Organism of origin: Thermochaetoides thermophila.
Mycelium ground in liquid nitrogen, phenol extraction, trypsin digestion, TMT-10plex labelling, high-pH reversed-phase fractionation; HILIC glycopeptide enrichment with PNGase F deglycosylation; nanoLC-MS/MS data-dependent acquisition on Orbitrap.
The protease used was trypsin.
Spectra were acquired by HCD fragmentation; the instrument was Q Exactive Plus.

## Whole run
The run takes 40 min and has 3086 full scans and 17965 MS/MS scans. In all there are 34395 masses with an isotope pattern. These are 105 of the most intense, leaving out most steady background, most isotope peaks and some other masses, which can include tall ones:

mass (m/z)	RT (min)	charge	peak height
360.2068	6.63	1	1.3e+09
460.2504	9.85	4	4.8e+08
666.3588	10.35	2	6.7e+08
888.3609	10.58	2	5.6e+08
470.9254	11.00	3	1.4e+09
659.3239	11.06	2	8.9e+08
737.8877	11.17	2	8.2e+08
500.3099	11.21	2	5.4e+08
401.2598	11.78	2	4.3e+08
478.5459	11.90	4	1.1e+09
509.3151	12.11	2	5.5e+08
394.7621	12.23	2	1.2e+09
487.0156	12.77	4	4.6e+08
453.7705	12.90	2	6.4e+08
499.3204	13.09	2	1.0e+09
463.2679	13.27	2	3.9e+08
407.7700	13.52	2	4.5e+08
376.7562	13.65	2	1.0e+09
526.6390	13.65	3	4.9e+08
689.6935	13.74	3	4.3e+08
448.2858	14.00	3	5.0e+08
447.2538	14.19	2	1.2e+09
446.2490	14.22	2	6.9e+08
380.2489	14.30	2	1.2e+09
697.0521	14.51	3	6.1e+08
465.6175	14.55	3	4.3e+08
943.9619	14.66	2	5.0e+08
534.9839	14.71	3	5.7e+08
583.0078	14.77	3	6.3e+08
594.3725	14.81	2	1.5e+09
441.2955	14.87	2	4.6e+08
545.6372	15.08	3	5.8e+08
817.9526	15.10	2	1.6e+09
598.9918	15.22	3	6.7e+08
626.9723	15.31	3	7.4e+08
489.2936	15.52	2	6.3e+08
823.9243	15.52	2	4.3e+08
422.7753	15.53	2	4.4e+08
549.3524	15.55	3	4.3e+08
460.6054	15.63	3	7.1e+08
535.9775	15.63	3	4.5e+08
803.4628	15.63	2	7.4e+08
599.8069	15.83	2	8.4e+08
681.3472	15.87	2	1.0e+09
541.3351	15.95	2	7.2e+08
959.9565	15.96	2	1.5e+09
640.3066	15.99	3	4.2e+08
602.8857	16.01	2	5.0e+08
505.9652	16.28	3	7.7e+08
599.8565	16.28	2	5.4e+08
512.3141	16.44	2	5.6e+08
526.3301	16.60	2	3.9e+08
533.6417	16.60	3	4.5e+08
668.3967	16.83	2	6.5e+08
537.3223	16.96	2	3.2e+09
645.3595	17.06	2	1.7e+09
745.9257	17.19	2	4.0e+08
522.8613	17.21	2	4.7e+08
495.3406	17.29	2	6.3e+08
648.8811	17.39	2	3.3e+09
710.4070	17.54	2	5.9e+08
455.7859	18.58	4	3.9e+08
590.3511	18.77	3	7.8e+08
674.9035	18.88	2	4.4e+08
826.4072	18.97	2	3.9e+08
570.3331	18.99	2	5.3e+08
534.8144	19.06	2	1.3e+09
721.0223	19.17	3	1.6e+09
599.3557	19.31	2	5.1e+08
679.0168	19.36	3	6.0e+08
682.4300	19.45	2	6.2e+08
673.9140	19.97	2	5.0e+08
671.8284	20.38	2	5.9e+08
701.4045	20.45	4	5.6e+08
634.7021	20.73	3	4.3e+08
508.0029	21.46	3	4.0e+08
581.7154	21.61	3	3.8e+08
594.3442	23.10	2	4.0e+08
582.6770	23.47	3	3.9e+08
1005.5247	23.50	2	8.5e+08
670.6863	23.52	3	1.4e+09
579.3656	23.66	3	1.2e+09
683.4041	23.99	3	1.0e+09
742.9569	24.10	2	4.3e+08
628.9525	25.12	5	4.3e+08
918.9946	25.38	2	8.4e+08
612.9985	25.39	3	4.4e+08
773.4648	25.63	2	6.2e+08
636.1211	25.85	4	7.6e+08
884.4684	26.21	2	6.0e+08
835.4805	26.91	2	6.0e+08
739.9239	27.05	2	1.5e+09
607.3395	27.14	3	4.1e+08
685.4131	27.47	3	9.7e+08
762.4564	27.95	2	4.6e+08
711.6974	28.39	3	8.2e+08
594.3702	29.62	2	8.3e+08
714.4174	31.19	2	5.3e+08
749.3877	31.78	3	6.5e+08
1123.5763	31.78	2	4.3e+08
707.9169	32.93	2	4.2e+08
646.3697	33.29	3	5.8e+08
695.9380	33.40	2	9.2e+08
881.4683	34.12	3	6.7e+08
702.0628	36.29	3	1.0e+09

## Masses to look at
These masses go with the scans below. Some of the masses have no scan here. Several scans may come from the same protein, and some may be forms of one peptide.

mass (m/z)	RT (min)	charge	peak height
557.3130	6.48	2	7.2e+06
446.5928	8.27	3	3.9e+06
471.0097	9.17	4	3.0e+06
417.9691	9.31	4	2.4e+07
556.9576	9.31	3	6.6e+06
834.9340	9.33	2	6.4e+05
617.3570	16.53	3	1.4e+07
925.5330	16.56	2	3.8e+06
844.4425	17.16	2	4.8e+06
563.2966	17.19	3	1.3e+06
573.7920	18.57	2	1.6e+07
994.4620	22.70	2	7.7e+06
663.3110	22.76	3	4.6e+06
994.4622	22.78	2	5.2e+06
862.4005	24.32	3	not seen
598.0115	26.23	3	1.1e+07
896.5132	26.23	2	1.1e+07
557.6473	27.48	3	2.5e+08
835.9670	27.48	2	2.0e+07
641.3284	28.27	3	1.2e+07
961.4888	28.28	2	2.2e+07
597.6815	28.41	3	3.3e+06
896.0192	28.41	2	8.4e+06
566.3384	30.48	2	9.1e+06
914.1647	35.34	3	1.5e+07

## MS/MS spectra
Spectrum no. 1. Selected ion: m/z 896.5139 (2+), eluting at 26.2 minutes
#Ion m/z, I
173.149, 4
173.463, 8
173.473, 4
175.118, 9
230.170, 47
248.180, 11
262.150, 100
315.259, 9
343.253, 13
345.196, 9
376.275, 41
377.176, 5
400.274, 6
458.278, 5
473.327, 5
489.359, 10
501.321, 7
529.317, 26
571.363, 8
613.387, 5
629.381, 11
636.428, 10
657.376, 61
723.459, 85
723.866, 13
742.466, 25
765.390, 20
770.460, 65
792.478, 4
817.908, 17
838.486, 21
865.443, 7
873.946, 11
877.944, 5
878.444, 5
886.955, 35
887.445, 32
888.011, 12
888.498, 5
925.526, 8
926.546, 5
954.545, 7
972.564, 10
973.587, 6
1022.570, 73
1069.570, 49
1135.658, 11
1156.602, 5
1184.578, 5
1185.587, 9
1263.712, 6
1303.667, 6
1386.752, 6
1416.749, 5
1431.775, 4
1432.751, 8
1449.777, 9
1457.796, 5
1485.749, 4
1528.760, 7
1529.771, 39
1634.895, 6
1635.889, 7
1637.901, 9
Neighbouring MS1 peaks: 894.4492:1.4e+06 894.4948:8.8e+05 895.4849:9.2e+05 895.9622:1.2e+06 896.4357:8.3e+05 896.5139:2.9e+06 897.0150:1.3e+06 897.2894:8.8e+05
Putative peptide: [TMT6plex]-LGEQLPSN[Deamidated]SFIK[TMT6plex]
Est. probability: 0.99
Annotated peaks: 230.170 cleaved tag | 315.259 a1 | 343.253 b1 | 376.275 y1 | 400.274 b2 | 489.359 y2 | 501.321 a3 | 529.317 b3 | 629.381 a4 | 636.428 y3 | 657.376 b4 | 723.459 y4 | 742.466 a5 | 770.460 b5 | 838.486 y5 | 925.526 y6 | 926.546 a7 | 954.545 b7 | 1022.570 y7 | 1069.570 b8 | 1135.658 y8 | 1156.602 b9 | 1263.712 y9 | 1303.667 b10 | 1416.749 b11 | 1431.775 y11-H2O | 1432.751 y11-NH3 | 1449.777 y11

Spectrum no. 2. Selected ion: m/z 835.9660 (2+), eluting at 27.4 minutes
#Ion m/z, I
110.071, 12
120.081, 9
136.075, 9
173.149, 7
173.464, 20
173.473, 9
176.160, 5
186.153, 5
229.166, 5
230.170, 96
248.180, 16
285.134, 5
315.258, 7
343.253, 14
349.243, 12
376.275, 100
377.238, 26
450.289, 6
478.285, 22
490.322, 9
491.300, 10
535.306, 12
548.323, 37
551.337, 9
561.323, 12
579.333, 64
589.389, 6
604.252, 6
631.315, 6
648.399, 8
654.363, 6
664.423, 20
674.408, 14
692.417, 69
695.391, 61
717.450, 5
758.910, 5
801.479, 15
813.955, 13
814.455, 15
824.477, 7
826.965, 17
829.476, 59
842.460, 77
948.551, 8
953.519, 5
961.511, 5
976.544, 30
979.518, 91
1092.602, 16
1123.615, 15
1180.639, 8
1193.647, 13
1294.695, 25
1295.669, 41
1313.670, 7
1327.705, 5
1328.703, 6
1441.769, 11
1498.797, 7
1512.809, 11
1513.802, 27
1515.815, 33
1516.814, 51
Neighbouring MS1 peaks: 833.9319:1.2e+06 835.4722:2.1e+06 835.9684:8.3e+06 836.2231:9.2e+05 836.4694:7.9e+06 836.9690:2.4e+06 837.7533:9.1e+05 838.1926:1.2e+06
Putative peptide: [TMT6plex]-FTTIHFFGDK[TMT6plex]
Est. probability: 0.99
Annotated peaks: 110.071 immonium H | 120.081 immonium F | 230.170 cleaved tag | 285.134 int(HF) | 349.243 a1 | 376.275 y1 | 377.238 b1 | 450.289 a2 | 478.285 b2 | 491.300 y2 | 548.323 y3 | 551.337 a3 | 561.323 b3-H2O | 579.333 b3 | 664.423 a4 | 674.408 b4-H2O | 692.417 b4 | 695.391 y4 | 801.479 a5 | 826.965 p-H2O²⁺ | 829.476 b5 | 842.460 y5 | 948.551 a6 | 961.511 y6-H2O | 976.544 b6 | 979.518 y6 | 1092.602 y7 | 1123.615 b7 | 1180.639 b8 | 1193.647 y8 | 1294.695 y9 | 1295.669 b9
Probable co-eluting peptide: [TMT6plex]-IFVQEGIYDK[TMT6plex], 2+, precursor 835.48. Ions: 490.322 b2 | 589.389 b3 | 654.363 y3 | 717.450 b4 | 953.519 y6 | 1327.705 y9

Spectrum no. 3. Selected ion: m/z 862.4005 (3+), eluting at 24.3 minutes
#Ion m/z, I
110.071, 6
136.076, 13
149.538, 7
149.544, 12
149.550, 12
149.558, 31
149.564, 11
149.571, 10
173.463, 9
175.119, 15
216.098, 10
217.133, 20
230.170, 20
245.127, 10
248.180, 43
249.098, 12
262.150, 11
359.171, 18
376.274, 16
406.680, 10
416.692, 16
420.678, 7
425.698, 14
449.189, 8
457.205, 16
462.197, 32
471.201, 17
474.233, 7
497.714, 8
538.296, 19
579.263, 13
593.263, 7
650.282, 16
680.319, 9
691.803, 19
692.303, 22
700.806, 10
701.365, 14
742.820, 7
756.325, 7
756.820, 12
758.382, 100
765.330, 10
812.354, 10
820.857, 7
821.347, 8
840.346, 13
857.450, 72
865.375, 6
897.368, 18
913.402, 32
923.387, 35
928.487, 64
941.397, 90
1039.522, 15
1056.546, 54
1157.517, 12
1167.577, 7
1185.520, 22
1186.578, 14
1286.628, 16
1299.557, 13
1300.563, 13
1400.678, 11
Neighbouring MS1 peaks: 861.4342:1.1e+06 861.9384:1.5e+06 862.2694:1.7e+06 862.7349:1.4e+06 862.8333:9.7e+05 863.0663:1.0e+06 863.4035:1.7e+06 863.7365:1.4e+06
Putative peptide: [TMT6plex]-Q[Ammonia-loss]HDSC[Carbamidomethyl]TPFNTEQAVGYYISR
Est. probability: 0.70
Annotated peaks: 110.071 immonium H | 136.076 immonium Y | 175.119 y1 | 216.098 int(NT) | 230.170 cleaved tag | 245.127 y2-NH3 | 262.150 y2 | 359.171 int(PFN) | 420.678 b5²⁺ | 462.197 b6-H2O²⁺ | 471.201 b6²⁺ | 538.296 y4 | 593.263 b8²⁺ | 650.282 b9²⁺ | 680.319 b4 | 691.803 b10-H2O²⁺ | 692.303 b10-H2O²⁺+i | 700.806 b10²⁺ | 701.365 y5 | 756.325 b11-H2O²⁺ | 756.820 b11-NH3²⁺ | 758.382 y6 | 765.330 b11²⁺ | 812.354 a5 | 840.346 b5 | 857.450 y7 | 913.402 a6 | 923.387 b6-H2O | 928.487 y8 | 941.397 b6 | 1039.522 y9-NH3 | 1056.546 y9 | 1157.517 a8 | 1167.577 y10-H2O | 1185.520 b8 | 1286.628 y11 | 1299.557 b9 | 1300.563 b9+i | 1400.678 y12

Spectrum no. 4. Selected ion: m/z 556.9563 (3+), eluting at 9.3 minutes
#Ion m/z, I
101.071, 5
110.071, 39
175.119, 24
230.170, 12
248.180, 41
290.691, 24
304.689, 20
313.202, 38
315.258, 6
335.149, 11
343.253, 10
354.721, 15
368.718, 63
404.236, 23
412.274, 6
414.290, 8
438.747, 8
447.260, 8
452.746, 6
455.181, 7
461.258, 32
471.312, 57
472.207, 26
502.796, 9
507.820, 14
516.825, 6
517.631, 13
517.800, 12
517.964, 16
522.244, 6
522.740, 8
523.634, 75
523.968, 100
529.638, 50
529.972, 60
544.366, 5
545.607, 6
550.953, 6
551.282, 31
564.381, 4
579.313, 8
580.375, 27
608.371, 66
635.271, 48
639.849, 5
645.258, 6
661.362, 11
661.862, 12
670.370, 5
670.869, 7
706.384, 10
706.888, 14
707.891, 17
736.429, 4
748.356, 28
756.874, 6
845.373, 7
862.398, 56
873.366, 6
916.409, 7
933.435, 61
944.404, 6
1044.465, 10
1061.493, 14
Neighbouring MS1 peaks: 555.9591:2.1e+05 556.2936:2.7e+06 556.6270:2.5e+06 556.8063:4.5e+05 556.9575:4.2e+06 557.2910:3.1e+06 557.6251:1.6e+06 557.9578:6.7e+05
Putative peptide: [TMT6plex]-IAGHQANLYHC[Carbamidomethyl]R
Est. probability: 0.99
Annotated peaks: 101.071 immonium Q | 110.071 immonium H | 175.119 y1 | 230.170 cleaved tag | 304.689 b4²⁺ | 315.258 a1 | 335.149 y2 | 343.253 b1 | 368.718 b5²⁺ | 404.236 b6²⁺ | 414.290 b2 | 452.746 b7-NH3²⁺ | 455.181 y3-NH3 | 461.258 b7²⁺ | 471.312 b3 | 472.207 y3 | 517.800 b8²⁺ | 522.740 y8-NH3²⁺ | 550.953 p-H2O³⁺ | 551.282 p-NH3³⁺ | 580.375 a4 | 608.371 b4 | 635.271 y4 | 736.429 b5 | 748.356 y5 | 845.373 y6-NH3 | 862.398 y6 | 916.409 y7-NH3 | 933.435 y7 | 1044.465 y8-NH3 | 1061.493 y8

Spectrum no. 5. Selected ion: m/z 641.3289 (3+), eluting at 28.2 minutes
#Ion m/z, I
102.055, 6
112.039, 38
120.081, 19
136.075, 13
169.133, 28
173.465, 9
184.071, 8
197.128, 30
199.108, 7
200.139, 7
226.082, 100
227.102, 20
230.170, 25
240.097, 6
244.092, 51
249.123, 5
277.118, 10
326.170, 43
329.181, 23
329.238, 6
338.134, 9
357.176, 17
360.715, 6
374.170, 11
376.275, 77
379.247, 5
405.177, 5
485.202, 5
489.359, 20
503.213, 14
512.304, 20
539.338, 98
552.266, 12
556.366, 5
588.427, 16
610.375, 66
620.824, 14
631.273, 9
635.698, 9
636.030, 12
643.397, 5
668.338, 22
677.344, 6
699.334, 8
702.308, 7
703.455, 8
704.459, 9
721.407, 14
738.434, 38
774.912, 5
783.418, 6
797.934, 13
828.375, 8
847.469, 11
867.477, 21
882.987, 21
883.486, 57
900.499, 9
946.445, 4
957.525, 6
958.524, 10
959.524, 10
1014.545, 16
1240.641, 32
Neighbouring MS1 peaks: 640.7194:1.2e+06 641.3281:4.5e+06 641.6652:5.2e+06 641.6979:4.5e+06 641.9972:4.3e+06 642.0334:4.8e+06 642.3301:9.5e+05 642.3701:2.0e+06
Putative peptide: [Acetyl]-SNLPVEPEFEQAYK[TMT6plex]
Est. probability: 0.99
Annotated peaks: 102.055 a1 | 120.081 immonium F | 136.075 immonium Y | 169.133 int(PV-CO) | 197.128 int(PV) | 199.108 int(EP-CO) | 226.082 b2-H2O | 227.102 int(EP) | 230.170 cleaved tag | 244.092 b2 | 249.123 int(EF-CO) | 277.118 int(EF) | 326.170 int(PVE) | 329.181 a3 | 357.176 b3 | 374.170 int(PEF) | 376.275 y1 | 405.177 int(FEQ) | 503.213 int(EPEF) | 539.338 y2 | 552.266 int(PVEPE) | 610.375 y3 | 620.824 y8²⁺ | 631.273 int(PEFEQ) | 699.334 int(PVEPEF) | 702.308 int(PEFEQA) | 721.407 y4-NH3 | 738.434 y4 | 867.477 y5 | 1014.545 y6 | 1240.641 y8

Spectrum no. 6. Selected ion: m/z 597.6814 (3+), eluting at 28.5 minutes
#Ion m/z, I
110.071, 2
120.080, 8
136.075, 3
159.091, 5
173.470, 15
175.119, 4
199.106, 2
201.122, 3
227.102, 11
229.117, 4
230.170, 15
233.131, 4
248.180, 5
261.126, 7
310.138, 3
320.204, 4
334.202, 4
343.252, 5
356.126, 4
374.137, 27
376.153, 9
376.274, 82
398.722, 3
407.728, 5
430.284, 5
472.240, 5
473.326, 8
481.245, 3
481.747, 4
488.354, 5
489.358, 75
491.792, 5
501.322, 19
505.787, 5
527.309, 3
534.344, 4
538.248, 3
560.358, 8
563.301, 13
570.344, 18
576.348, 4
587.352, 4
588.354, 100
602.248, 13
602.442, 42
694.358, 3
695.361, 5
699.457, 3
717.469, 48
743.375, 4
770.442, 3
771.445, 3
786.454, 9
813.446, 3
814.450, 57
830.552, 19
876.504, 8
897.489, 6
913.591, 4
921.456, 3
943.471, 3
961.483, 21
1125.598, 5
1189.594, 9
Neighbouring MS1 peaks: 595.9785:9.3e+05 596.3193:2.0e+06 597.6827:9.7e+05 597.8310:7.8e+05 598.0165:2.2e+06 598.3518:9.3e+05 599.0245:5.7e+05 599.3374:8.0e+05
Putative peptide: [TMT6plex]-LSASPEM[Oxidation]LDLLK[TMT6plex]
Est. probability: 0.99
Annotated peaks: 199.106 int(PE-CO) | 201.122 int(LD-CO) | 227.102 int(PE) | 229.117 int(LD) | 230.170 cleaved tag | 233.131 int(M[Oxidation]L-CO) | 261.126 int(M[Oxidation]L) | 343.252 b1 | 356.126 int(PEM[Oxidation]-H2O) | 374.137 int(PEM[Oxidation]) | 376.153 int(M[Oxidation]LD) | 376.274 y1 | 430.284 b2 | 473.326 a3 | 489.358 y2 | 501.322 b3 | 560.358 a4 | 570.344 b4-H2O | 576.348 p-CH4SO³⁺ | 588.354 b4 | 602.248 int(PEM[Oxidation]LD) | 602.442 y3 | 699.457 y4-H2O | 717.469 y4 | 786.454 a6 | 814.450 b6 | 830.552 y5 | 897.489 b7-CH4SO | 913.591 y6-CH4SO | 943.471 b7-H2O | 961.483 b7 | 1125.598 b9-CH4SO | 1189.594 b9

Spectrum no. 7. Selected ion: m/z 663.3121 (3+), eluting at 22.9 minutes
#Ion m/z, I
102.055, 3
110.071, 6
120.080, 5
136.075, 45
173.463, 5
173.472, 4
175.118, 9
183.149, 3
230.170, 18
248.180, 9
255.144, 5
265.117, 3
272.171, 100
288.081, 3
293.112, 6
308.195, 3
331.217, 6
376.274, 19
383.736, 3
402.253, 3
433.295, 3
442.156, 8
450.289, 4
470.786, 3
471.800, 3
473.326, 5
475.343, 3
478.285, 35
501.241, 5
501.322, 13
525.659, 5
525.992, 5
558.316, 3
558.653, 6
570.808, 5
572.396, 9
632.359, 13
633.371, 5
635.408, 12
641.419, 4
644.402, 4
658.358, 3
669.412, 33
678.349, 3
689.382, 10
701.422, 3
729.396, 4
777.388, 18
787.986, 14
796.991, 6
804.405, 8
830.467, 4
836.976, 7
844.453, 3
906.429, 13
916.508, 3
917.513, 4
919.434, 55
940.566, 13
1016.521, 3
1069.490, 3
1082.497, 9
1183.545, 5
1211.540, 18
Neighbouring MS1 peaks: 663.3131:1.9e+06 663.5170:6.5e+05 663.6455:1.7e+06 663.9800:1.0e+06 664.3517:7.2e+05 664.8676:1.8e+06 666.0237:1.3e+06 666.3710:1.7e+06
Putative peptide: [TMT6plex]-TFPGGN[Deamidated]DYEIYNDPR
Est. probability: 0.99
Annotated peaks: 102.055 immonium E | 120.080 immonium F | 136.075 immonium Y | 175.118 y1 | 230.170 cleaved tag | 255.144 y2-NH3 | 265.117 int(YE-CO) | 272.171 y2 | 288.081 int(GN[Deamidated]D) | 293.112 int(YE) | 331.217 b1 | 442.156 int(PGGN[Deamidated]D) | 450.289 a2 | 478.285 b2 | 501.241 y4 | 632.359 b4 | 689.382 b5 | 777.388 y6 | 804.405 b6 | 906.429 y7 | 919.434 b7 | 1069.490 y8 | 1082.497 b8 | 1183.545 a9 | 1211.540 b9

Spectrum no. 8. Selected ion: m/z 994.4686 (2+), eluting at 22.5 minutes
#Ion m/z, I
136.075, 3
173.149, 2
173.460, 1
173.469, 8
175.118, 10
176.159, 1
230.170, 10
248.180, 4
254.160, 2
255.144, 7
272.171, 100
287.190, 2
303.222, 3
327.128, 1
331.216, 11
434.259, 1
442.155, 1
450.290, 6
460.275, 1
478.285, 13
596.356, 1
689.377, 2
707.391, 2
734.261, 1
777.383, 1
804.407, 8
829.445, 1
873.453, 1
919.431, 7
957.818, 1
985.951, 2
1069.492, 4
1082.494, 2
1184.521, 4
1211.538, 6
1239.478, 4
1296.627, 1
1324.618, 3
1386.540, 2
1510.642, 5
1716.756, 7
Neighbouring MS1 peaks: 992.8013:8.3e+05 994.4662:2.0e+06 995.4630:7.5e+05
Same neutral mass as scan 7, at another charge and at about the same time. Recurring here: scan 7's b6, b7, b8, b9, y1, y2, y6 and y8.
Putative peptide: [TMT6plex]-TFPGGN[Deamidated]DYEIYNDPR
Est. probability: 0.99
Annotated peaks: 136.075 immonium Y | 175.118 y1 | 230.170 cleaved tag | 254.160 y2-H2O | 255.144 y2-NH3 | 272.171 y2 | 303.222 a1 | 327.128 int(NDP) | 331.216 b1 | 442.155 int(PGGN[Deamidated]D) | 450.290 a2 | 460.275 b2-H2O | 478.285 b2 | 689.377 b5 | 777.383 y6 | 804.407 b6 | 919.431 b7 | 985.951 p-NH3²⁺ | 1069.492 y8 | 1082.494 b8 | 1184.521 y9 | 1211.538 b9 | 1296.627 a10 | 1324.618 b10 | 1510.642 y13 | 1716.756 b13

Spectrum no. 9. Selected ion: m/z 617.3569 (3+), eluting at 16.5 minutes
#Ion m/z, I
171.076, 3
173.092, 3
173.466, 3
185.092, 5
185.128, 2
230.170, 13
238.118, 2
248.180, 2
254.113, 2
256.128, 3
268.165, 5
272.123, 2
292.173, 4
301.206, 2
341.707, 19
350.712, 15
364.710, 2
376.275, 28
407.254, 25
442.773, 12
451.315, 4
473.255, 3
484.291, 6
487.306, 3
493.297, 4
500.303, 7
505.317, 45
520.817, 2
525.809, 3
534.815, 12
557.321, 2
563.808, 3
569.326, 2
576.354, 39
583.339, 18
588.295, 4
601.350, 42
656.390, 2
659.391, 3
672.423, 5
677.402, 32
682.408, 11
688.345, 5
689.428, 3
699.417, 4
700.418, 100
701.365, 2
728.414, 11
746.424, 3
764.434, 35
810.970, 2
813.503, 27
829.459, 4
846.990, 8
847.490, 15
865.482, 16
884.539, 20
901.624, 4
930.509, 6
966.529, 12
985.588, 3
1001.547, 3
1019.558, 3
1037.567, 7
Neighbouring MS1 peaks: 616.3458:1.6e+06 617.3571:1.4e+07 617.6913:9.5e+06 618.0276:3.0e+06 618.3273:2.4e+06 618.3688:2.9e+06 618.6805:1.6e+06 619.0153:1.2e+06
Putative peptide: [TMT6plex]-AAGATVIATTSTAEK[TMT6plex]
Est. probability: 0.99
Annotated peaks: 173.092 int(AT) | 185.128 int(IA) | 230.170 cleaved tag | 301.206 b1 | 376.275 y1 | 487.306 y2-H2O | 500.303 b4 | 505.317 y2 | 576.354 y3 | 583.339 b5-H2O | 601.350 b5 | 659.391 y4-H2O | 672.423 a6 | 677.402 y4 | 682.408 b6-H2O | 700.418 b6 | 746.424 y5-H2O | 764.434 y5 | 813.503 b7 | 865.482 y6 | 884.539 b8 | 966.529 y7 | 985.588 b9 | 1019.558 y8-H2O | 1037.567 y8

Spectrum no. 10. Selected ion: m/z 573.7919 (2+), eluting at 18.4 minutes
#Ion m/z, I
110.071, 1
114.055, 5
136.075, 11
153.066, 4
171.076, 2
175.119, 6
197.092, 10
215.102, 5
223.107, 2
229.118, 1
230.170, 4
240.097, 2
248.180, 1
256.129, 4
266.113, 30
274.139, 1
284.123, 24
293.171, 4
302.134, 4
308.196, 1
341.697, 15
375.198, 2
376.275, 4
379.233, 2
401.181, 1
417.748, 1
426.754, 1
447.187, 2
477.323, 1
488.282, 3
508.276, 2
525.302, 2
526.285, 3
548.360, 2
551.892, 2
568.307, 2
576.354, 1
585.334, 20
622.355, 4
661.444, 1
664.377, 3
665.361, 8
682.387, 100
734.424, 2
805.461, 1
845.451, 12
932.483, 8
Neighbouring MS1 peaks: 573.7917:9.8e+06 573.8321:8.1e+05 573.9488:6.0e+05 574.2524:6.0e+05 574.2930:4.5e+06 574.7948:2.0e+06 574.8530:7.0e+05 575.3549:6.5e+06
Putative peptide: [Acetyl]-ATSYPPLAER
Est. probability: 0.99
Annotated peaks: 114.055 b1 | 136.075 immonium Y | 175.119 y1 | 197.092 b2-H2O | 215.102 b2 | 274.139 a3 | 284.123 b3-H2O | 293.171 y5²⁺ | 302.134 b3 | 308.196 int(PPL) | 341.697 y6²⁺ | 375.198 y3 | 379.233 int(PPLA) | 447.187 b4-H2O | 488.282 y4 | 508.276 int(PPLAE) | 568.307 y5-NH3 | 585.334 y5 | 664.377 y6-H2O | 665.361 y6-NH3 | 682.387 y6 | 845.451 y7 | 932.483 y8

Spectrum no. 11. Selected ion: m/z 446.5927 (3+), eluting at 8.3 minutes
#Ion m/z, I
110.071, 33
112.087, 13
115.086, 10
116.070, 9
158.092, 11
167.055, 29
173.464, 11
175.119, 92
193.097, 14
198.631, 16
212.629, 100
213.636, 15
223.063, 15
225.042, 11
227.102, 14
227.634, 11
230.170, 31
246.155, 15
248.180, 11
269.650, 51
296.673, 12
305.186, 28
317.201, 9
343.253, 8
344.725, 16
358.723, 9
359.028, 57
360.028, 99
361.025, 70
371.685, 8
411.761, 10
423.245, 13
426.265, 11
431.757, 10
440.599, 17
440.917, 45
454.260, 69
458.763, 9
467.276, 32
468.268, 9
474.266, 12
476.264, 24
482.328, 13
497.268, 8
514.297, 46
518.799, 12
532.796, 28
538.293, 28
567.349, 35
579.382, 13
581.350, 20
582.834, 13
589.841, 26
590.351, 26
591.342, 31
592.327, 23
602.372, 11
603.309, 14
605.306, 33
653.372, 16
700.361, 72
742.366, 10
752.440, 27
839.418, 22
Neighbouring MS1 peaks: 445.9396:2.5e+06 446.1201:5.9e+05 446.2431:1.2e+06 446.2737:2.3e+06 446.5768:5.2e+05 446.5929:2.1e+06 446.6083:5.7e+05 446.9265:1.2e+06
Putative peptide: [TMT6plex]-LRPHEAMVR
Est. probability: 0.99
Annotated peaks: 110.071 immonium H | 112.087 immonium R-NH3 | 158.092 y1-NH3 | 175.119 y1 | 230.170 cleaved tag | 343.253 b1 | 358.723 b4-NH3²⁺ | 371.685 y6²⁺ | 423.245 b5-NH3²⁺ | 431.757 b5²⁺ | 440.917 p-NH3³⁺ | 458.763 b6-NH3²⁺ | 467.276 b6²⁺ | 476.264 y4 | 482.328 b2-NH3 | 532.796 b7²⁺ | 579.382 b3-NH3 | 605.306 y5 | 742.366 y6 | 839.418 y7

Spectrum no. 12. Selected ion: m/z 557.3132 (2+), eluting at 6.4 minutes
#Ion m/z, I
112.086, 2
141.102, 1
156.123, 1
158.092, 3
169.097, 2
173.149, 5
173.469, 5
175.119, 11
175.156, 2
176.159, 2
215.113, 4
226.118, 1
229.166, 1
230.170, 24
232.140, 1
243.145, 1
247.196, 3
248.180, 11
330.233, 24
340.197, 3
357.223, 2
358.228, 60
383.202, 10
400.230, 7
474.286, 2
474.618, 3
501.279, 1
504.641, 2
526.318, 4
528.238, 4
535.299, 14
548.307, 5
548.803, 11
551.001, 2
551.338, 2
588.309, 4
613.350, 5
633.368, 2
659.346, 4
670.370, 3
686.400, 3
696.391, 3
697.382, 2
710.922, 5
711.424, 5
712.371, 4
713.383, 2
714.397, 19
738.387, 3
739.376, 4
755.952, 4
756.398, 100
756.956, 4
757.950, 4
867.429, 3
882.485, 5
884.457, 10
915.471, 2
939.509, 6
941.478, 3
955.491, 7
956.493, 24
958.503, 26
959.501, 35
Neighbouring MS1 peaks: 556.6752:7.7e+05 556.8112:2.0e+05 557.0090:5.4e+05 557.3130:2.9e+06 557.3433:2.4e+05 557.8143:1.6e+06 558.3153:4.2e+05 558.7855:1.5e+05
Putative peptide: [TMT6plex]-QPASTPAGR
Est. probability: 0.99
Annotated peaks: 112.086 immonium R-NH3 | 141.102 int(PA-CO) | 158.092 y1-NH3 | 169.097 int(PA) | 175.119 y1 | 215.113 y2-NH3 | 226.118 int(PAG) | 230.170 cleaved tag | 232.140 y2 | 330.233 a1 | 358.228 b1 | 383.202 y4-NH3 | 400.230 y4 | 501.279 y5 | 526.318 b3 | 548.307 p-H2O²⁺ | 548.803 p-NH3²⁺ | 588.309 y6 | 613.350 b4 | 659.346 y7 | 686.400 a5 | 696.391 b5-H2O | 714.397 b5 | 738.387 y8-H2O | 739.376 y8-NH3 | 756.398 y8 | 882.485 b7 | 939.509 b8

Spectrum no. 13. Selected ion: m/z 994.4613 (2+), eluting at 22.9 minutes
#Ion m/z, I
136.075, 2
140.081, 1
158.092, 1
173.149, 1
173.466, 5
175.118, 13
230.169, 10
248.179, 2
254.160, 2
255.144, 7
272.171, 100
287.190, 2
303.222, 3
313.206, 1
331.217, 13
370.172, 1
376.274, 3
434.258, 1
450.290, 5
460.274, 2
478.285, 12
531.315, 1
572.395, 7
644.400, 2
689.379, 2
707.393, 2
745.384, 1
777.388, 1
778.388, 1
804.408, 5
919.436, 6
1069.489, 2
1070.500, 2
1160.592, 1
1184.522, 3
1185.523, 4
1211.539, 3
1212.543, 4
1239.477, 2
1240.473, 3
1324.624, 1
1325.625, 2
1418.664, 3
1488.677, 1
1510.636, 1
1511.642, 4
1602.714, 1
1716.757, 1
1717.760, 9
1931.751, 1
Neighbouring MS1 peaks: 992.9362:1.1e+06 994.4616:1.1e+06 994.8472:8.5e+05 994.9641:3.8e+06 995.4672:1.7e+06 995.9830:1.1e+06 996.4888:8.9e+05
Same neutral mass as scan 7, in a different charge state and at about the same time. Recurring here: that scan's b5, b6, b7, b9, y1, y2, y6 and y8.
Putative peptide: [TMT6plex]-TFPGGN[Deamidated]DYEIYNDPR
Est. probability: 0.99
Annotated peaks: 136.075 immonium Y | 158.092 y1-NH3 | 175.118 y1 | 230.169 cleaved tag | 254.160 y2-H2O | 255.144 y2-NH3 | 272.171 y2 | 303.222 a1 | 331.217 b1 | 370.172 y3-NH3 | 450.290 a2 | 460.274 b2-H2O | 478.285 b2 | 689.379 b5 | 777.388 y6 | 804.408 b6 | 919.436 b7 | 1069.489 y8 | 1184.522 y9 | 1185.523 y9+i | 1211.539 b9 | 1324.624 b10 | 1325.625 b10+i | 1510.636 y13 | 1716.757 b13

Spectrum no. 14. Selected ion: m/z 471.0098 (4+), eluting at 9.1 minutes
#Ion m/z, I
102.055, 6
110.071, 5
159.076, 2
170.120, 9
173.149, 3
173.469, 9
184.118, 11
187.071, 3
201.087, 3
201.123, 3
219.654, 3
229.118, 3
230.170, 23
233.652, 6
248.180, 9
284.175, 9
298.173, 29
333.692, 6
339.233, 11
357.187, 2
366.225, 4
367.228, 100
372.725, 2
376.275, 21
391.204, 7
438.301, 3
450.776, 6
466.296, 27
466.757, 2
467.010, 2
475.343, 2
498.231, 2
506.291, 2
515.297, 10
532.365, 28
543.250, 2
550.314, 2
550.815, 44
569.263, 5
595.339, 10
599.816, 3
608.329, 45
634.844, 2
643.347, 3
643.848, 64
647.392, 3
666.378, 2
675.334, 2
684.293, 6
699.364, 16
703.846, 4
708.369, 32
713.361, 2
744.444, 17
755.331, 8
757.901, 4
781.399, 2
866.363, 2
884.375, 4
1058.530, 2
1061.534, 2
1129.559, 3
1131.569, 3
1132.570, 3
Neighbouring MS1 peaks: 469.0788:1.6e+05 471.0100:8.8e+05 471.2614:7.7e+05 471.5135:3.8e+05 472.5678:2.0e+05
Putative peptide: [TMT6plex]-HVEADAERPDGVK[TMT6plex]
Est. probability: 0.99
Annotated peaks: 102.055 immonium E | 110.071 immonium H | 159.076 int(AD-CO) | 184.118 b1²⁺ | 187.071 int(AD) | 201.087 int(EA) | 201.123 int(VE-CO) | 229.118 int(VE) | 230.170 cleaved tag | 233.652 b2²⁺ | 298.173 b3²⁺ | 333.692 b4²⁺ | 339.233 a1 | 357.187 int(AER) | 367.228 b1 | 372.725 y5²⁺ | 376.275 y1 | 391.204 b5²⁺ | 438.301 a2 | 450.776 y6²⁺ | 466.296 b2 | 466.757 p-NH3⁴⁺ | 467.010 p-NH3⁴⁺+i | 475.343 y2 | 498.231 int(ERPD) | 506.291 y7-H2O²⁺ | 515.297 y7²⁺ | 532.365 y3 | 550.815 y8²⁺ | 595.339 b3 | 599.816 y9-NH3²⁺ | 608.329 y9²⁺ | 634.844 y10-H2O²⁺ | 643.848 y10²⁺ | 647.392 y4 | 666.378 b4 | 675.334 b10²⁺ | 699.364 y11-H2O²⁺ | 703.846 b11²⁺ | 708.369 y11²⁺ | 744.444 y5 | 757.901 y12²⁺ | 781.399 b5

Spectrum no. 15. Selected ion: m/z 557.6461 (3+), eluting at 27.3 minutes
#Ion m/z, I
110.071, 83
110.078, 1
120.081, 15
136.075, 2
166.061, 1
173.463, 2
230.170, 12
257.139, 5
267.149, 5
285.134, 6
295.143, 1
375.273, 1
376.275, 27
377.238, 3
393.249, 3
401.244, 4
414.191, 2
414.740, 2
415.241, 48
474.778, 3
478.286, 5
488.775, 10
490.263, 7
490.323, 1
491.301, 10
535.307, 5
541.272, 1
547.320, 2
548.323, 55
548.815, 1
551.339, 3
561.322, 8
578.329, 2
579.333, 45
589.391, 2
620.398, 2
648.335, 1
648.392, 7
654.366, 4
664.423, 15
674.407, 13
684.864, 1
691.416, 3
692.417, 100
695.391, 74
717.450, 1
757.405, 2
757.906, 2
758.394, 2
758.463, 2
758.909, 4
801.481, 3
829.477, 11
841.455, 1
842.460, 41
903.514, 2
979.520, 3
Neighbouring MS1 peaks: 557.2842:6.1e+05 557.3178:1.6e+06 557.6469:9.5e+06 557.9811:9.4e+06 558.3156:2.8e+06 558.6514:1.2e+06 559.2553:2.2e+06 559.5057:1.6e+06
Same neutral mass as scan 2, in a different charge state and at about the same time. Shared peaks include scan 2's b4, b5, y1, y2, y3, y4, y5 and y6.
Putative peptide: [TMT6plex]-FTTIHFFGDK[TMT6plex]
Est. probability: 0.99
Annotated peaks: 110.071 immonium H | 120.081 immonium F | 230.170 cleaved tag | 257.139 int(HF-CO) | 267.149 int(FF-CO) | 285.134 int(HF) | 295.143 int(FF) | 376.275 y1 | 377.238 b1 | 415.241 b5²⁺ | 478.286 b2 | 488.775 b6²⁺ | 490.263 y6²⁺ | 491.301 y2 | 548.323 y3 | 551.339 a3 | 561.322 b3-H2O | 579.333 b3 | 648.335 b9²⁺ | 664.423 a4 | 674.407 b4-H2O | 692.417 b4 | 695.391 y4 | 801.481 a5 | 829.477 b5 | 842.460 y5 | 979.520 y6
Probable co-eluting peptide: [TMT6plex]-IFVQEGIYDK[TMT6plex], 3+, precursor 557.32. Ions: 490.323 b2 | 589.391 b3 | 654.366 y3 | 717.450 b4 | 903.514 b6

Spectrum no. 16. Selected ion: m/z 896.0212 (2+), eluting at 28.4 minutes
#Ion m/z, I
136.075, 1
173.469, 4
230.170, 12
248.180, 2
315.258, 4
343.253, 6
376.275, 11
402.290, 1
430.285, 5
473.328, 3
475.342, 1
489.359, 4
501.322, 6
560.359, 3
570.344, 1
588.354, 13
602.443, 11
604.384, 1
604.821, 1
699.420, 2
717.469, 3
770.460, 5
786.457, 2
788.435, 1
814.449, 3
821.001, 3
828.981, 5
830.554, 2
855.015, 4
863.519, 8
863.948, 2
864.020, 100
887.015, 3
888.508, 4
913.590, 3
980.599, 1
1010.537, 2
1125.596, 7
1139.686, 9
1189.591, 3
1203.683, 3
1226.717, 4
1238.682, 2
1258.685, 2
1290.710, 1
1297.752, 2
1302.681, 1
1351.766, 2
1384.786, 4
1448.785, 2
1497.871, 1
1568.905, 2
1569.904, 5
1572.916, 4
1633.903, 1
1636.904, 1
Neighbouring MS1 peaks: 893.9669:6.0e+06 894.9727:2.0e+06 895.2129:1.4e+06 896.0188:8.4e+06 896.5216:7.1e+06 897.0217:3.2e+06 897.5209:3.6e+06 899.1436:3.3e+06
The same neutral mass as scan 6, at another charge and at about the same time. Shared peaks include scan 6's b4, b6, b9, y1, y2, y3, y4 and y5.
Putative peptide: [TMT6plex]-LSASPEM[Oxidation]LDLLK[TMT6plex]
Est. probability: 0.99
Annotated peaks: 230.170 cleaved tag | 315.258 a1 | 343.253 b1 | 376.275 y1 | 402.290 a2 | 430.285 b2 | 473.328 a3 | 489.359 y2 | 501.322 b3 | 560.359 a4 | 570.344 b4-H2O | 588.354 b4 | 602.443 y3 | 717.469 y4 | 786.457 a6 | 814.449 b6 | 830.554 y5 | 864.020 p-CH4SO²⁺ | 887.015 p-H2O²⁺ | 913.590 y6-CH4SO | 1125.596 b9-CH4SO | 1139.686 y8-CH4SO | 1189.591 b9 | 1203.683 y8 | 1226.717 y9-CH4SO | 1238.682 b10-CH4SO | 1290.710 y9 | 1297.752 y10-CH4SO | 1302.681 b10 | 1351.766 b11-CH4SO | 1384.786 y11-CH4SO | 1448.785 y11

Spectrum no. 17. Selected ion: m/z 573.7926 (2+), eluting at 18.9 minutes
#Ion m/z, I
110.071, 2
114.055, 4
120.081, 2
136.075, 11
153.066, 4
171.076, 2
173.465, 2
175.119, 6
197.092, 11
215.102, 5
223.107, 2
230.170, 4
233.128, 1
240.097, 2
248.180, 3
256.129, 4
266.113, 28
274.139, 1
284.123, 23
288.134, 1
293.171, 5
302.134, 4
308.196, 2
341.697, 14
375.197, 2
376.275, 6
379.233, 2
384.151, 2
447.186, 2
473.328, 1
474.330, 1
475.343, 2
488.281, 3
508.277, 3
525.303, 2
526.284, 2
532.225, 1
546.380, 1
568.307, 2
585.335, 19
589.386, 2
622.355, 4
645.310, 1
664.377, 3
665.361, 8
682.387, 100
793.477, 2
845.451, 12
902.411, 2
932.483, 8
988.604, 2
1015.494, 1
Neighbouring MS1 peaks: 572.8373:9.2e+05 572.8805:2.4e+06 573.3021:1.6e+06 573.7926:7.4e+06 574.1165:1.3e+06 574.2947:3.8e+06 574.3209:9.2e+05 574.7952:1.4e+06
Same precursor as scan 10. The peaks in common include scan 10's y3, y4, y5, y5²⁺, y6, y6²⁺, y7 and y8.
Putative peptide: [Acetyl]-ATSYPPLAER
Est. probability: 0.99
Annotated peaks: 114.055 b1 | 136.075 immonium Y | 175.119 y1 | 197.092 b2-H2O | 215.102 b2 | 274.139 a3 | 284.123 b3-H2O | 293.171 y5²⁺ | 302.134 b3 | 308.196 int(PPL) | 341.697 y6²⁺ | 375.197 y3 | 379.233 int(PPLA) | 447.186 b4-H2O | 488.281 y4 | 508.277 int(PPLAE) | 568.307 y5-NH3 | 585.335 y5 | 664.377 y6-H2O | 665.361 y6-NH3 | 682.387 y6 | 845.451 y7 | 932.483 y8

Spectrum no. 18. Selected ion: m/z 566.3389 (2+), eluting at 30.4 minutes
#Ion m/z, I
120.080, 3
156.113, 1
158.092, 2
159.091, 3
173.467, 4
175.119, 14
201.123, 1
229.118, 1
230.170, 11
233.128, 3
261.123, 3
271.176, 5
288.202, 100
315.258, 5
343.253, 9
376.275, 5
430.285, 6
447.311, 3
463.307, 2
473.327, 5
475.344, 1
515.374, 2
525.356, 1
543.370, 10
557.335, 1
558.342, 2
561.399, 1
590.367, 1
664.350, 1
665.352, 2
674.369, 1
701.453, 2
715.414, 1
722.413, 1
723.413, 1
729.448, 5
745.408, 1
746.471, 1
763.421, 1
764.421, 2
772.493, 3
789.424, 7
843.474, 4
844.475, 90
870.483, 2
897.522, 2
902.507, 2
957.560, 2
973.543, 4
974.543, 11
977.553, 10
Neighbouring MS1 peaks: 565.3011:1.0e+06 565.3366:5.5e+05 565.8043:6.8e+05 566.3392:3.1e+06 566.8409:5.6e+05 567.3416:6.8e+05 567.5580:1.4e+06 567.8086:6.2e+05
Putative peptide: [TMT6plex]-ISLWDIR
Est. probability: 0.99
Annotated peaks: 158.092 y1-NH3 | 159.091 immonium W | 175.119 y1 | 201.123 int(SL) | 229.118 int(DI) | 230.170 cleaved tag | 271.176 y2-NH3 | 288.202 y2 | 315.258 a1 | 343.253 b1 | 430.285 b2 | 515.374 a3 | 525.356 b3-H2O | 543.370 b3 | 557.335 p-H2O²⁺ | 701.453 a4 | 729.448 b4 | 789.424 y6 | 844.475 b5 | 957.560 b6

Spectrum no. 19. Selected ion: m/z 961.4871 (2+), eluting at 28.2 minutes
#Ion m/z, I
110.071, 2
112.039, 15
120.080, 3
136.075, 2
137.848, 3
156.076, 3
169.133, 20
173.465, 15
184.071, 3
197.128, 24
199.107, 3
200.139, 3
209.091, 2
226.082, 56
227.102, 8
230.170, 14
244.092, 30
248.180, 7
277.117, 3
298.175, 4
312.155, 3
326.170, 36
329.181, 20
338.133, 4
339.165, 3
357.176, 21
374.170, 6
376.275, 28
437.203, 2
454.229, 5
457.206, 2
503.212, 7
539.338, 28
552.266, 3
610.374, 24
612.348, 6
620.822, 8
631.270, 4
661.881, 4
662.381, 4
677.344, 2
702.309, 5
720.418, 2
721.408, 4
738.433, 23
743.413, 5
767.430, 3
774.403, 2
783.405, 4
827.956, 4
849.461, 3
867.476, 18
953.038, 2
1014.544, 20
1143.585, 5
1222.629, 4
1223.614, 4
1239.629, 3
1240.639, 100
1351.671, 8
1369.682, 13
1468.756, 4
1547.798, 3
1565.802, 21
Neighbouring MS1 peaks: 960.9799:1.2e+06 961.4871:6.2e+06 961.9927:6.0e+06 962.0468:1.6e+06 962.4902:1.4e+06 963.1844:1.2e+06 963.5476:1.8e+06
Same neutral mass as scan 5, at another charge and at about the same time. Recurring here: scan 5's y1, y2, y3, y4, y5, y6, y8 and y8²⁺.
Putative peptide: [Acetyl]-SNLPVEPEFEQAYK[TMT6plex]
Est. probability: 0.99
Annotated peaks: 120.080 immonium F | 136.075 immonium Y | 169.133 int(PV-CO) | 197.128 int(PV) | 199.107 int(EP-CO) | 209.091 int(EP-H2O) | 226.082 b2-H2O | 227.102 int(EP) | 230.170 cleaved tag | 244.092 b2 | 277.117 int(EF) | 326.170 int(PVE) | 329.181 a3 | 339.165 b3-H2O | 357.176 b3 | 374.170 int(PEF) | 376.275 y1 | 437.203 b4-NH3 | 454.229 b4 | 503.212 int(EPEF) | 539.338 y2 | 552.266 int(PVEPE) | 610.374 y3 | 620.822 y8²⁺ | 631.270 int(PEFEQ) | 702.309 int(PEFEQA) | 720.418 y4-H2O | 721.408 y4-NH3 | 738.433 y4 | 774.403 y11-H2O²⁺ | 783.405 y11²⁺ | 849.461 y5-H2O | 867.476 y5 | 1014.544 y6 | 1143.585 y7 | 1222.629 y8-H2O | 1223.614 y8-NH3 | 1240.639 y8 | 1351.671 y9-H2O | 1369.682 y9 | 1468.756 y10 | 1547.798 y11-H2O | 1565.802 y11

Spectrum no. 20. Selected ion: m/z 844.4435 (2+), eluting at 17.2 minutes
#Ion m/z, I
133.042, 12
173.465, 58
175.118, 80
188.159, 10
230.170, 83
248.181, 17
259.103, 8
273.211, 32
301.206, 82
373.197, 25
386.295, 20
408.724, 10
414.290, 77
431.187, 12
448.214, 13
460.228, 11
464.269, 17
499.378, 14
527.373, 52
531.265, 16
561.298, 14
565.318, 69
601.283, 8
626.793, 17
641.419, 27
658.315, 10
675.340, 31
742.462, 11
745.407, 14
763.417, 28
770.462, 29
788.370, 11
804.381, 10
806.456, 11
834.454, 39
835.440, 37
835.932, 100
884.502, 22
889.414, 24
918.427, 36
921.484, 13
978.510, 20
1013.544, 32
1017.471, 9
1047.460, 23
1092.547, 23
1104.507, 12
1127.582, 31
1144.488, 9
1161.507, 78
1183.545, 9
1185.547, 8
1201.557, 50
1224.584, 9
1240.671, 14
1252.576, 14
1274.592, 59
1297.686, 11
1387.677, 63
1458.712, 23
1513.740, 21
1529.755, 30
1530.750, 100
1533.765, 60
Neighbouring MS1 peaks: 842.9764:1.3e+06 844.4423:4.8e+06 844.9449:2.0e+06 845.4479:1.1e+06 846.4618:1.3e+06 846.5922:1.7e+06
Putative peptide: [TMT6plex]-ALINENENLGSER
Est. probability: 0.99
Annotated peaks: 175.118 y1 | 230.170 cleaved tag | 273.211 a1 | 301.206 b1 | 386.295 a2 | 414.290 b2 | 431.187 y4-NH3 | 448.214 y4 | 499.378 a3 | 527.373 b3 | 561.298 y5 | 641.419 b4 | 658.315 y6-NH3 | 675.340 y6 | 742.462 a5 | 770.462 b5 | 804.381 y7 | 835.440 p-H2O²⁺ | 835.932 p-NH3²⁺ | 884.502 b6 | 918.427 y8 | 1013.544 b7 | 1047.460 y9 | 1127.582 b8 | 1144.488 y10-NH3 | 1161.507 y10 | 1240.671 b9 | 1274.592 y11 | 1297.686 b10 | 1387.677 y12

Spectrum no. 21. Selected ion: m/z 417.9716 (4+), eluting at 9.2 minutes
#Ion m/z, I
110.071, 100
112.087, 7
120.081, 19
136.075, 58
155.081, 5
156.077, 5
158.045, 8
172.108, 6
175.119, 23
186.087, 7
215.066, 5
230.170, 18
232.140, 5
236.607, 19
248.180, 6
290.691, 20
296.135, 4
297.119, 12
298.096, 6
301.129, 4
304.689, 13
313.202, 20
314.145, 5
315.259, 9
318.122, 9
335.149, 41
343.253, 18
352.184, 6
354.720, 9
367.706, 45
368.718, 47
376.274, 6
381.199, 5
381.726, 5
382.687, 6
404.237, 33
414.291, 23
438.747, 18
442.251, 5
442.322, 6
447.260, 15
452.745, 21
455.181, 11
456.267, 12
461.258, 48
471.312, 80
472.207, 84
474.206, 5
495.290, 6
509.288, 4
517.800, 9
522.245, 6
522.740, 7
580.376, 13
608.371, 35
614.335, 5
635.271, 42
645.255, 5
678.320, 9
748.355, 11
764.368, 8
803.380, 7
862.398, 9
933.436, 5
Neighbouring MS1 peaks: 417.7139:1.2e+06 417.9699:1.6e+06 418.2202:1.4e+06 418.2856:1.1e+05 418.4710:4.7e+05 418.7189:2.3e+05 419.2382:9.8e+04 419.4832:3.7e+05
Same neutral mass as scan 4, in a different charge state and at about the same time. The peaks in common include scan 4's b8²⁺, y1, y2, y3, y4, y5, y6 and y7.
Putative peptide: [TMT6plex]-IAGHQANLYHC[Carbamidomethyl]R
Est. probability: 0.90
Annotated peaks: 110.071 immonium H | 112.087 immonium R-NH3 | 136.075 immonium Y | 175.119 y1 | 186.087 int(AN) | 230.170 cleaved tag | 236.607 y3²⁺ | 298.096 int(HC[Carbamidomethyl]) | 301.129 int(YH) | 304.689 b4²⁺ | 314.145 int(QAN) | 315.259 a1 | 318.122 y2-NH3 | 335.149 y2 | 343.253 b1 | 368.718 b5²⁺ | 404.237 b6²⁺ | 414.291 b2 | 452.745 b7-NH3²⁺ | 455.181 y3-NH3 | 461.258 b7²⁺ | 471.312 b3 | 472.207 y3 | 509.288 b8-NH3²⁺ | 517.800 b8²⁺ | 522.740 y8-NH3²⁺ | 580.376 a4 | 608.371 b4 | 635.271 y4 | 748.355 y5 | 862.398 y6 | 933.436 y7

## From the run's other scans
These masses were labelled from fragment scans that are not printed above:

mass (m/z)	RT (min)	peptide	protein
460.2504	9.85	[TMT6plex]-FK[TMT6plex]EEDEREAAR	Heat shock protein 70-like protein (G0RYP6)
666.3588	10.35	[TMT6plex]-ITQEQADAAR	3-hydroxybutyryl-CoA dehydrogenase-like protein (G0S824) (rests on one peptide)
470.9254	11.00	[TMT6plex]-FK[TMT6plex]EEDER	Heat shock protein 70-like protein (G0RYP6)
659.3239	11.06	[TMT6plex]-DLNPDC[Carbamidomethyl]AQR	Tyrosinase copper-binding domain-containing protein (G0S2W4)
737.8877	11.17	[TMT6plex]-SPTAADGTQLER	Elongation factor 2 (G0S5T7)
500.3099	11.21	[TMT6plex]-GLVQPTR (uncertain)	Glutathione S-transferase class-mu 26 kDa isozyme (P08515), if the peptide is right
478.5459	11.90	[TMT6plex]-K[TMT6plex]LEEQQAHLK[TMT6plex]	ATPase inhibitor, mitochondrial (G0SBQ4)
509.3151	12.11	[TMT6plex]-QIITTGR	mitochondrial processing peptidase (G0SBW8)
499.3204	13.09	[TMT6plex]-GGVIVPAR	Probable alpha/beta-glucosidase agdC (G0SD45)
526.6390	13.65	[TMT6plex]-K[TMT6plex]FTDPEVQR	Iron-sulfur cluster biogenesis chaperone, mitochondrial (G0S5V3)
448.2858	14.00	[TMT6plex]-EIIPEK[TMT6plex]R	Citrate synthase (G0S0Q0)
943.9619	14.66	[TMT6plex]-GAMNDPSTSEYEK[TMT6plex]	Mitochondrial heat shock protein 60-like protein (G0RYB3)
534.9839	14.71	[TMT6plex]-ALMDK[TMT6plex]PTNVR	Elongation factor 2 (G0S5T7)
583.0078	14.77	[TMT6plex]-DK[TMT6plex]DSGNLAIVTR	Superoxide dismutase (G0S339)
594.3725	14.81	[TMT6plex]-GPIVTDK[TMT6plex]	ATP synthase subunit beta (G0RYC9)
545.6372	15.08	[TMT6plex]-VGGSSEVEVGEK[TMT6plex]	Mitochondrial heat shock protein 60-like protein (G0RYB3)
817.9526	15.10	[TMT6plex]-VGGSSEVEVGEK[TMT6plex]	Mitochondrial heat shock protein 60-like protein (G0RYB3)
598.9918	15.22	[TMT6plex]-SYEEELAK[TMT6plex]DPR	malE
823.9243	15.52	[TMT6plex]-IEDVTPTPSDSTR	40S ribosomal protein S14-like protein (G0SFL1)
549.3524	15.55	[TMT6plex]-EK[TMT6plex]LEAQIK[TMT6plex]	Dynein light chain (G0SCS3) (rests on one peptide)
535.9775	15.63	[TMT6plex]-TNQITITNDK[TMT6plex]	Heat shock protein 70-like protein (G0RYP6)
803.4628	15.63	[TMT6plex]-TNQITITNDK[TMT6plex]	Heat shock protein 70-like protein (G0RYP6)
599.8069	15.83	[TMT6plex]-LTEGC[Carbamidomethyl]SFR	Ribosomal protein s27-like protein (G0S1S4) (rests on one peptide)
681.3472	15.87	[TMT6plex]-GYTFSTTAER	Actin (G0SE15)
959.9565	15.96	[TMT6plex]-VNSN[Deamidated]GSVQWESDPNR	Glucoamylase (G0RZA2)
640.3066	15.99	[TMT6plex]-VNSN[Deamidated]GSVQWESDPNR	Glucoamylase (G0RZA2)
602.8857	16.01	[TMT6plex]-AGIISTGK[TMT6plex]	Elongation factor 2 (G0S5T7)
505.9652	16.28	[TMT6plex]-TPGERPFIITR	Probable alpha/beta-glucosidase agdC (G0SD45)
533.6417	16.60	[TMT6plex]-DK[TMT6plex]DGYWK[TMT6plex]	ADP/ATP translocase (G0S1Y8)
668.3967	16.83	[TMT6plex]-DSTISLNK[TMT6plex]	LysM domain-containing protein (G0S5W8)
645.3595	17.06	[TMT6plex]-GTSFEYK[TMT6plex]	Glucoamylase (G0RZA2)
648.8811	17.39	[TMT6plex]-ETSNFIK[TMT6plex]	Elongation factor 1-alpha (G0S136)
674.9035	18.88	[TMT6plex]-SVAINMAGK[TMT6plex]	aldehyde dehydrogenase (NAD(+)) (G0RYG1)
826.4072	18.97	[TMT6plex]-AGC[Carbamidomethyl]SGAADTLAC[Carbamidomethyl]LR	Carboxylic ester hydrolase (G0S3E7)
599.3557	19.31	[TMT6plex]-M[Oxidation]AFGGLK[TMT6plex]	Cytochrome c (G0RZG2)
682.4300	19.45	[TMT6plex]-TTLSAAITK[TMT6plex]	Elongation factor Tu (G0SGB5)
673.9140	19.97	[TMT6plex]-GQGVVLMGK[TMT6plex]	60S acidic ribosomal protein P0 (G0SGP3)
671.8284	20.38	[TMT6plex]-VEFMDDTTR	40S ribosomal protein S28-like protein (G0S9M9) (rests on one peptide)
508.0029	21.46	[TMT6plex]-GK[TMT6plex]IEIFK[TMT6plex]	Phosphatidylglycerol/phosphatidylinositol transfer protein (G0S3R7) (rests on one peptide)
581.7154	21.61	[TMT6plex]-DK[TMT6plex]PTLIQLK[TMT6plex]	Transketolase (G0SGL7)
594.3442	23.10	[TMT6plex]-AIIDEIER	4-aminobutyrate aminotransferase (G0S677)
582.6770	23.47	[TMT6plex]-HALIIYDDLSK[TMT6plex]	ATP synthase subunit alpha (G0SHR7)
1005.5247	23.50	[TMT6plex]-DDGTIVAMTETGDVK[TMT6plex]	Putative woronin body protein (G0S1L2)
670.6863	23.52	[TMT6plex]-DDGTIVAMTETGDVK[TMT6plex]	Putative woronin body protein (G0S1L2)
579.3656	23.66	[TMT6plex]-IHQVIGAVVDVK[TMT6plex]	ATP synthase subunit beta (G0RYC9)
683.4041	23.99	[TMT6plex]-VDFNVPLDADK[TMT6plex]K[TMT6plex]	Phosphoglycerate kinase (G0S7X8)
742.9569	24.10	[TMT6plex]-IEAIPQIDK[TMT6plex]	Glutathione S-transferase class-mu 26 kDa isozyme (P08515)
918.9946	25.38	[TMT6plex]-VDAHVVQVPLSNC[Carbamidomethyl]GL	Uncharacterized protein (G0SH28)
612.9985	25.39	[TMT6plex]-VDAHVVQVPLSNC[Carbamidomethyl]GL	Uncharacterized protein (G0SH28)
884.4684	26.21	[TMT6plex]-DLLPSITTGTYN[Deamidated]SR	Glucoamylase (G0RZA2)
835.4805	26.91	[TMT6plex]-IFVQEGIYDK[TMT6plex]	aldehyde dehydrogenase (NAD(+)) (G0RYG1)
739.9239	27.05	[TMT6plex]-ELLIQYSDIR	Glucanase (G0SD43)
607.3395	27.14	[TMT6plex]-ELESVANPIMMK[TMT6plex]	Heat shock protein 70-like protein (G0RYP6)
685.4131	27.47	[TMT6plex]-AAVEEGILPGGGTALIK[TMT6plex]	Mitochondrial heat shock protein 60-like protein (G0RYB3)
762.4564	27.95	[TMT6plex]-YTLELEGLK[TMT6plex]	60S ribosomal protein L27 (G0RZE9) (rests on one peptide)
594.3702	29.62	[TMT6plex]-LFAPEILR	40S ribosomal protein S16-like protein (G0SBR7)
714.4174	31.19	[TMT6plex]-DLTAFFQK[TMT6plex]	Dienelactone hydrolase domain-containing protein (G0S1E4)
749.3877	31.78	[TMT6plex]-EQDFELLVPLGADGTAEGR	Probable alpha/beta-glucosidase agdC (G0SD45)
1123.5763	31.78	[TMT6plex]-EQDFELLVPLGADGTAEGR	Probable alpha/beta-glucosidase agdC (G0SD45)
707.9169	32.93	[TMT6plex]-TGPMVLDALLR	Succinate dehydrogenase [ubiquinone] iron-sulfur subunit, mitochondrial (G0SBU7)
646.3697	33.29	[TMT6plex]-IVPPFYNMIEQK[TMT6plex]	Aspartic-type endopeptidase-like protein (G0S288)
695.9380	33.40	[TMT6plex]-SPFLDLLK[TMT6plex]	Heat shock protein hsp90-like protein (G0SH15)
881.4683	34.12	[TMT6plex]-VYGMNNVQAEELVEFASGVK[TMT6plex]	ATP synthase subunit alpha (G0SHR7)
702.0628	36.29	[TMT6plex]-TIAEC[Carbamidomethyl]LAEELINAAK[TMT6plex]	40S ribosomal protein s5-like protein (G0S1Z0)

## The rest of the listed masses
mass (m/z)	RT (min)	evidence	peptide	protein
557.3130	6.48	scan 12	[TMT6plex]-QPASTPAGR	chitinase (G0S2X6)
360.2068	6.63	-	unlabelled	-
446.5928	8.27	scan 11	[TMT6plex]-LRPHEAMVR	Raptor N-terminal CASPase-like domain-containing protein (G0S1S2)
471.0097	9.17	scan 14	[TMT6plex]-HVEADAERPDGVK[TMT6plex]	Phosphomannomutase (G0SBJ8)
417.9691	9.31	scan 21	[TMT6plex]-IAGHQANLYHC[Carbamidomethyl]R	chitinase (G0S2X6)
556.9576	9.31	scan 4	[TMT6plex]-IAGHQANLYHC[Carbamidomethyl]R	chitinase (G0S2X6)
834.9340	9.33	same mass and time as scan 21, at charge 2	[TMT6plex]-IAGHQANLYHC[Carbamidomethyl]R	chitinase (G0S2X6)
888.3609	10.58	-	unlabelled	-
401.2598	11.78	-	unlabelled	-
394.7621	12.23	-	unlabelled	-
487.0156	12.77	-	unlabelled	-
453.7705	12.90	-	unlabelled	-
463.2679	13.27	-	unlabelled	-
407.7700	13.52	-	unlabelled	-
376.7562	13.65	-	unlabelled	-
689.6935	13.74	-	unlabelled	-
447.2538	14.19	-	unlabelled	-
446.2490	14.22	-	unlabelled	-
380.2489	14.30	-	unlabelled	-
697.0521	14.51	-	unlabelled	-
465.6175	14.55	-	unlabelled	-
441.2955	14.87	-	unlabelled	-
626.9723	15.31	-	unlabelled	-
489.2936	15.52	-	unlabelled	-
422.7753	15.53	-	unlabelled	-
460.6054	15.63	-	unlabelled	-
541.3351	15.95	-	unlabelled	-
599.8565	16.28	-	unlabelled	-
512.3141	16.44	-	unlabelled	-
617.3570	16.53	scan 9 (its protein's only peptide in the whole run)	[TMT6plex]-AAGATVIATTSTAEK[TMT6plex]	Alcohol dehydrogenase-like protein (G0SB93) (rests on one peptide)
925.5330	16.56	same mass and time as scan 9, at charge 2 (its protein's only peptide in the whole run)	[TMT6plex]-AAGATVIATTSTAEK[TMT6plex]	Alcohol dehydrogenase-like protein (G0SB93) (rests on one peptide)
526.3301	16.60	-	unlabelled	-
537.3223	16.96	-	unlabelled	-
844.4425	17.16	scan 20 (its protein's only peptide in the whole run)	[TMT6plex]-ALINENENLGSER	Uncharacterized protein (G0RYH1) (rests on one peptide)
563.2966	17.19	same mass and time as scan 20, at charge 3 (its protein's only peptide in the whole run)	[TMT6plex]-ALINENENLGSER	Uncharacterized protein (G0RYH1) (rests on one peptide)
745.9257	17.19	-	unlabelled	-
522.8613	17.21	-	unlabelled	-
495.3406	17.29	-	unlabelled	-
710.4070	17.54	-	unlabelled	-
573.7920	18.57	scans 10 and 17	[Acetyl]-ATSYPPLAER	Phosphomannomutase (G0SBJ8)
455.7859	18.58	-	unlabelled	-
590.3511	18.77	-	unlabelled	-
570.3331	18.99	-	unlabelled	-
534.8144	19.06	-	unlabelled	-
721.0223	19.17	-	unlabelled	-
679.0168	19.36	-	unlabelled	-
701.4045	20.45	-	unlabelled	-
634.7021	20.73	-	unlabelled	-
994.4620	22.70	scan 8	[TMT6plex]-TFPGGN[Deamidated]DYEIYNDPR	Phosphomannomutase (G0SBJ8)
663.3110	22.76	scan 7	[TMT6plex]-TFPGGN[Deamidated]DYEIYNDPR	Phosphomannomutase (G0SBJ8)
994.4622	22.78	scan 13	[TMT6plex]-TFPGGN[Deamidated]DYEIYNDPR	Phosphomannomutase (G0SBJ8)
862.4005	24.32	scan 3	[TMT6plex]-Q[Ammonia-loss]HDSC[Carbamidomethyl]TPFNTEQAVGYYISR (uncertain)	chitinase (G0S2X6), if the peptide is right
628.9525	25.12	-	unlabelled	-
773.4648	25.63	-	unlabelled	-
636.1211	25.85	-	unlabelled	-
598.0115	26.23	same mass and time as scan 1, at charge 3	[TMT6plex]-LGEQLPSN[Deamidated]SFIK[TMT6plex]	Phosphomannomutase (G0SBJ8)
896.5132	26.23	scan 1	[TMT6plex]-LGEQLPSN[Deamidated]SFIK[TMT6plex]	Phosphomannomutase (G0SBJ8)
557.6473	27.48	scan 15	[TMT6plex]-FTTIHFFGDK[TMT6plex]	Phosphomannomutase (G0SBJ8)
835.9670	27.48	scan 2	[TMT6plex]-FTTIHFFGDK[TMT6plex]	Phosphomannomutase (G0SBJ8)
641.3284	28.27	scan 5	[Acetyl]-SNLPVEPEFEQAYK[TMT6plex]	Glutamate dehydrogenase (G0S7F6)
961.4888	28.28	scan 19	[Acetyl]-SNLPVEPEFEQAYK[TMT6plex]	Glutamate dehydrogenase (G0S7F6)
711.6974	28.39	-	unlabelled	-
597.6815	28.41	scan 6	[TMT6plex]-LSASPEM[Oxidation]LDLLK[TMT6plex]	Phosphomannomutase (G0SBJ8)
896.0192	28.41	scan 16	[TMT6plex]-LSASPEM[Oxidation]LDLLK[TMT6plex]	Phosphomannomutase (G0SBJ8)
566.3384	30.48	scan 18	[TMT6plex]-ISLWDIR	Raptor N-terminal CASPase-like domain-containing protein (G0S1S2)
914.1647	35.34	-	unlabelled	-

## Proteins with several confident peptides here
- Scans 1, 2, 6, 7, 8, 10, 13, 14, 15, 16 and 17: 6 peptides of Phosphomannomutase (CTHT_0053830, G0SBJ8, Chaetomium thermophilum). These scans cover residues 2-11, 31-42, 90-101 and 207-244 of its 266 residues.
- Scans 4, 12 and 21: 2 peptides of chitinase (CTHT_0018850, G0S2X6, Chaetomium thermophilum). These scans cover residues 111-119 and 222-233 of its 402 residues. Scan 3 may belong here too.
- Scans 11 and 18: 2 peptides of Raptor N-terminal CASPase-like domain-containing protein (CTHT_0014610, G0S1S2, Chaetomium thermophilum). These scans cover residues 1358-1366 and 1398-1404 of its 1504 residues.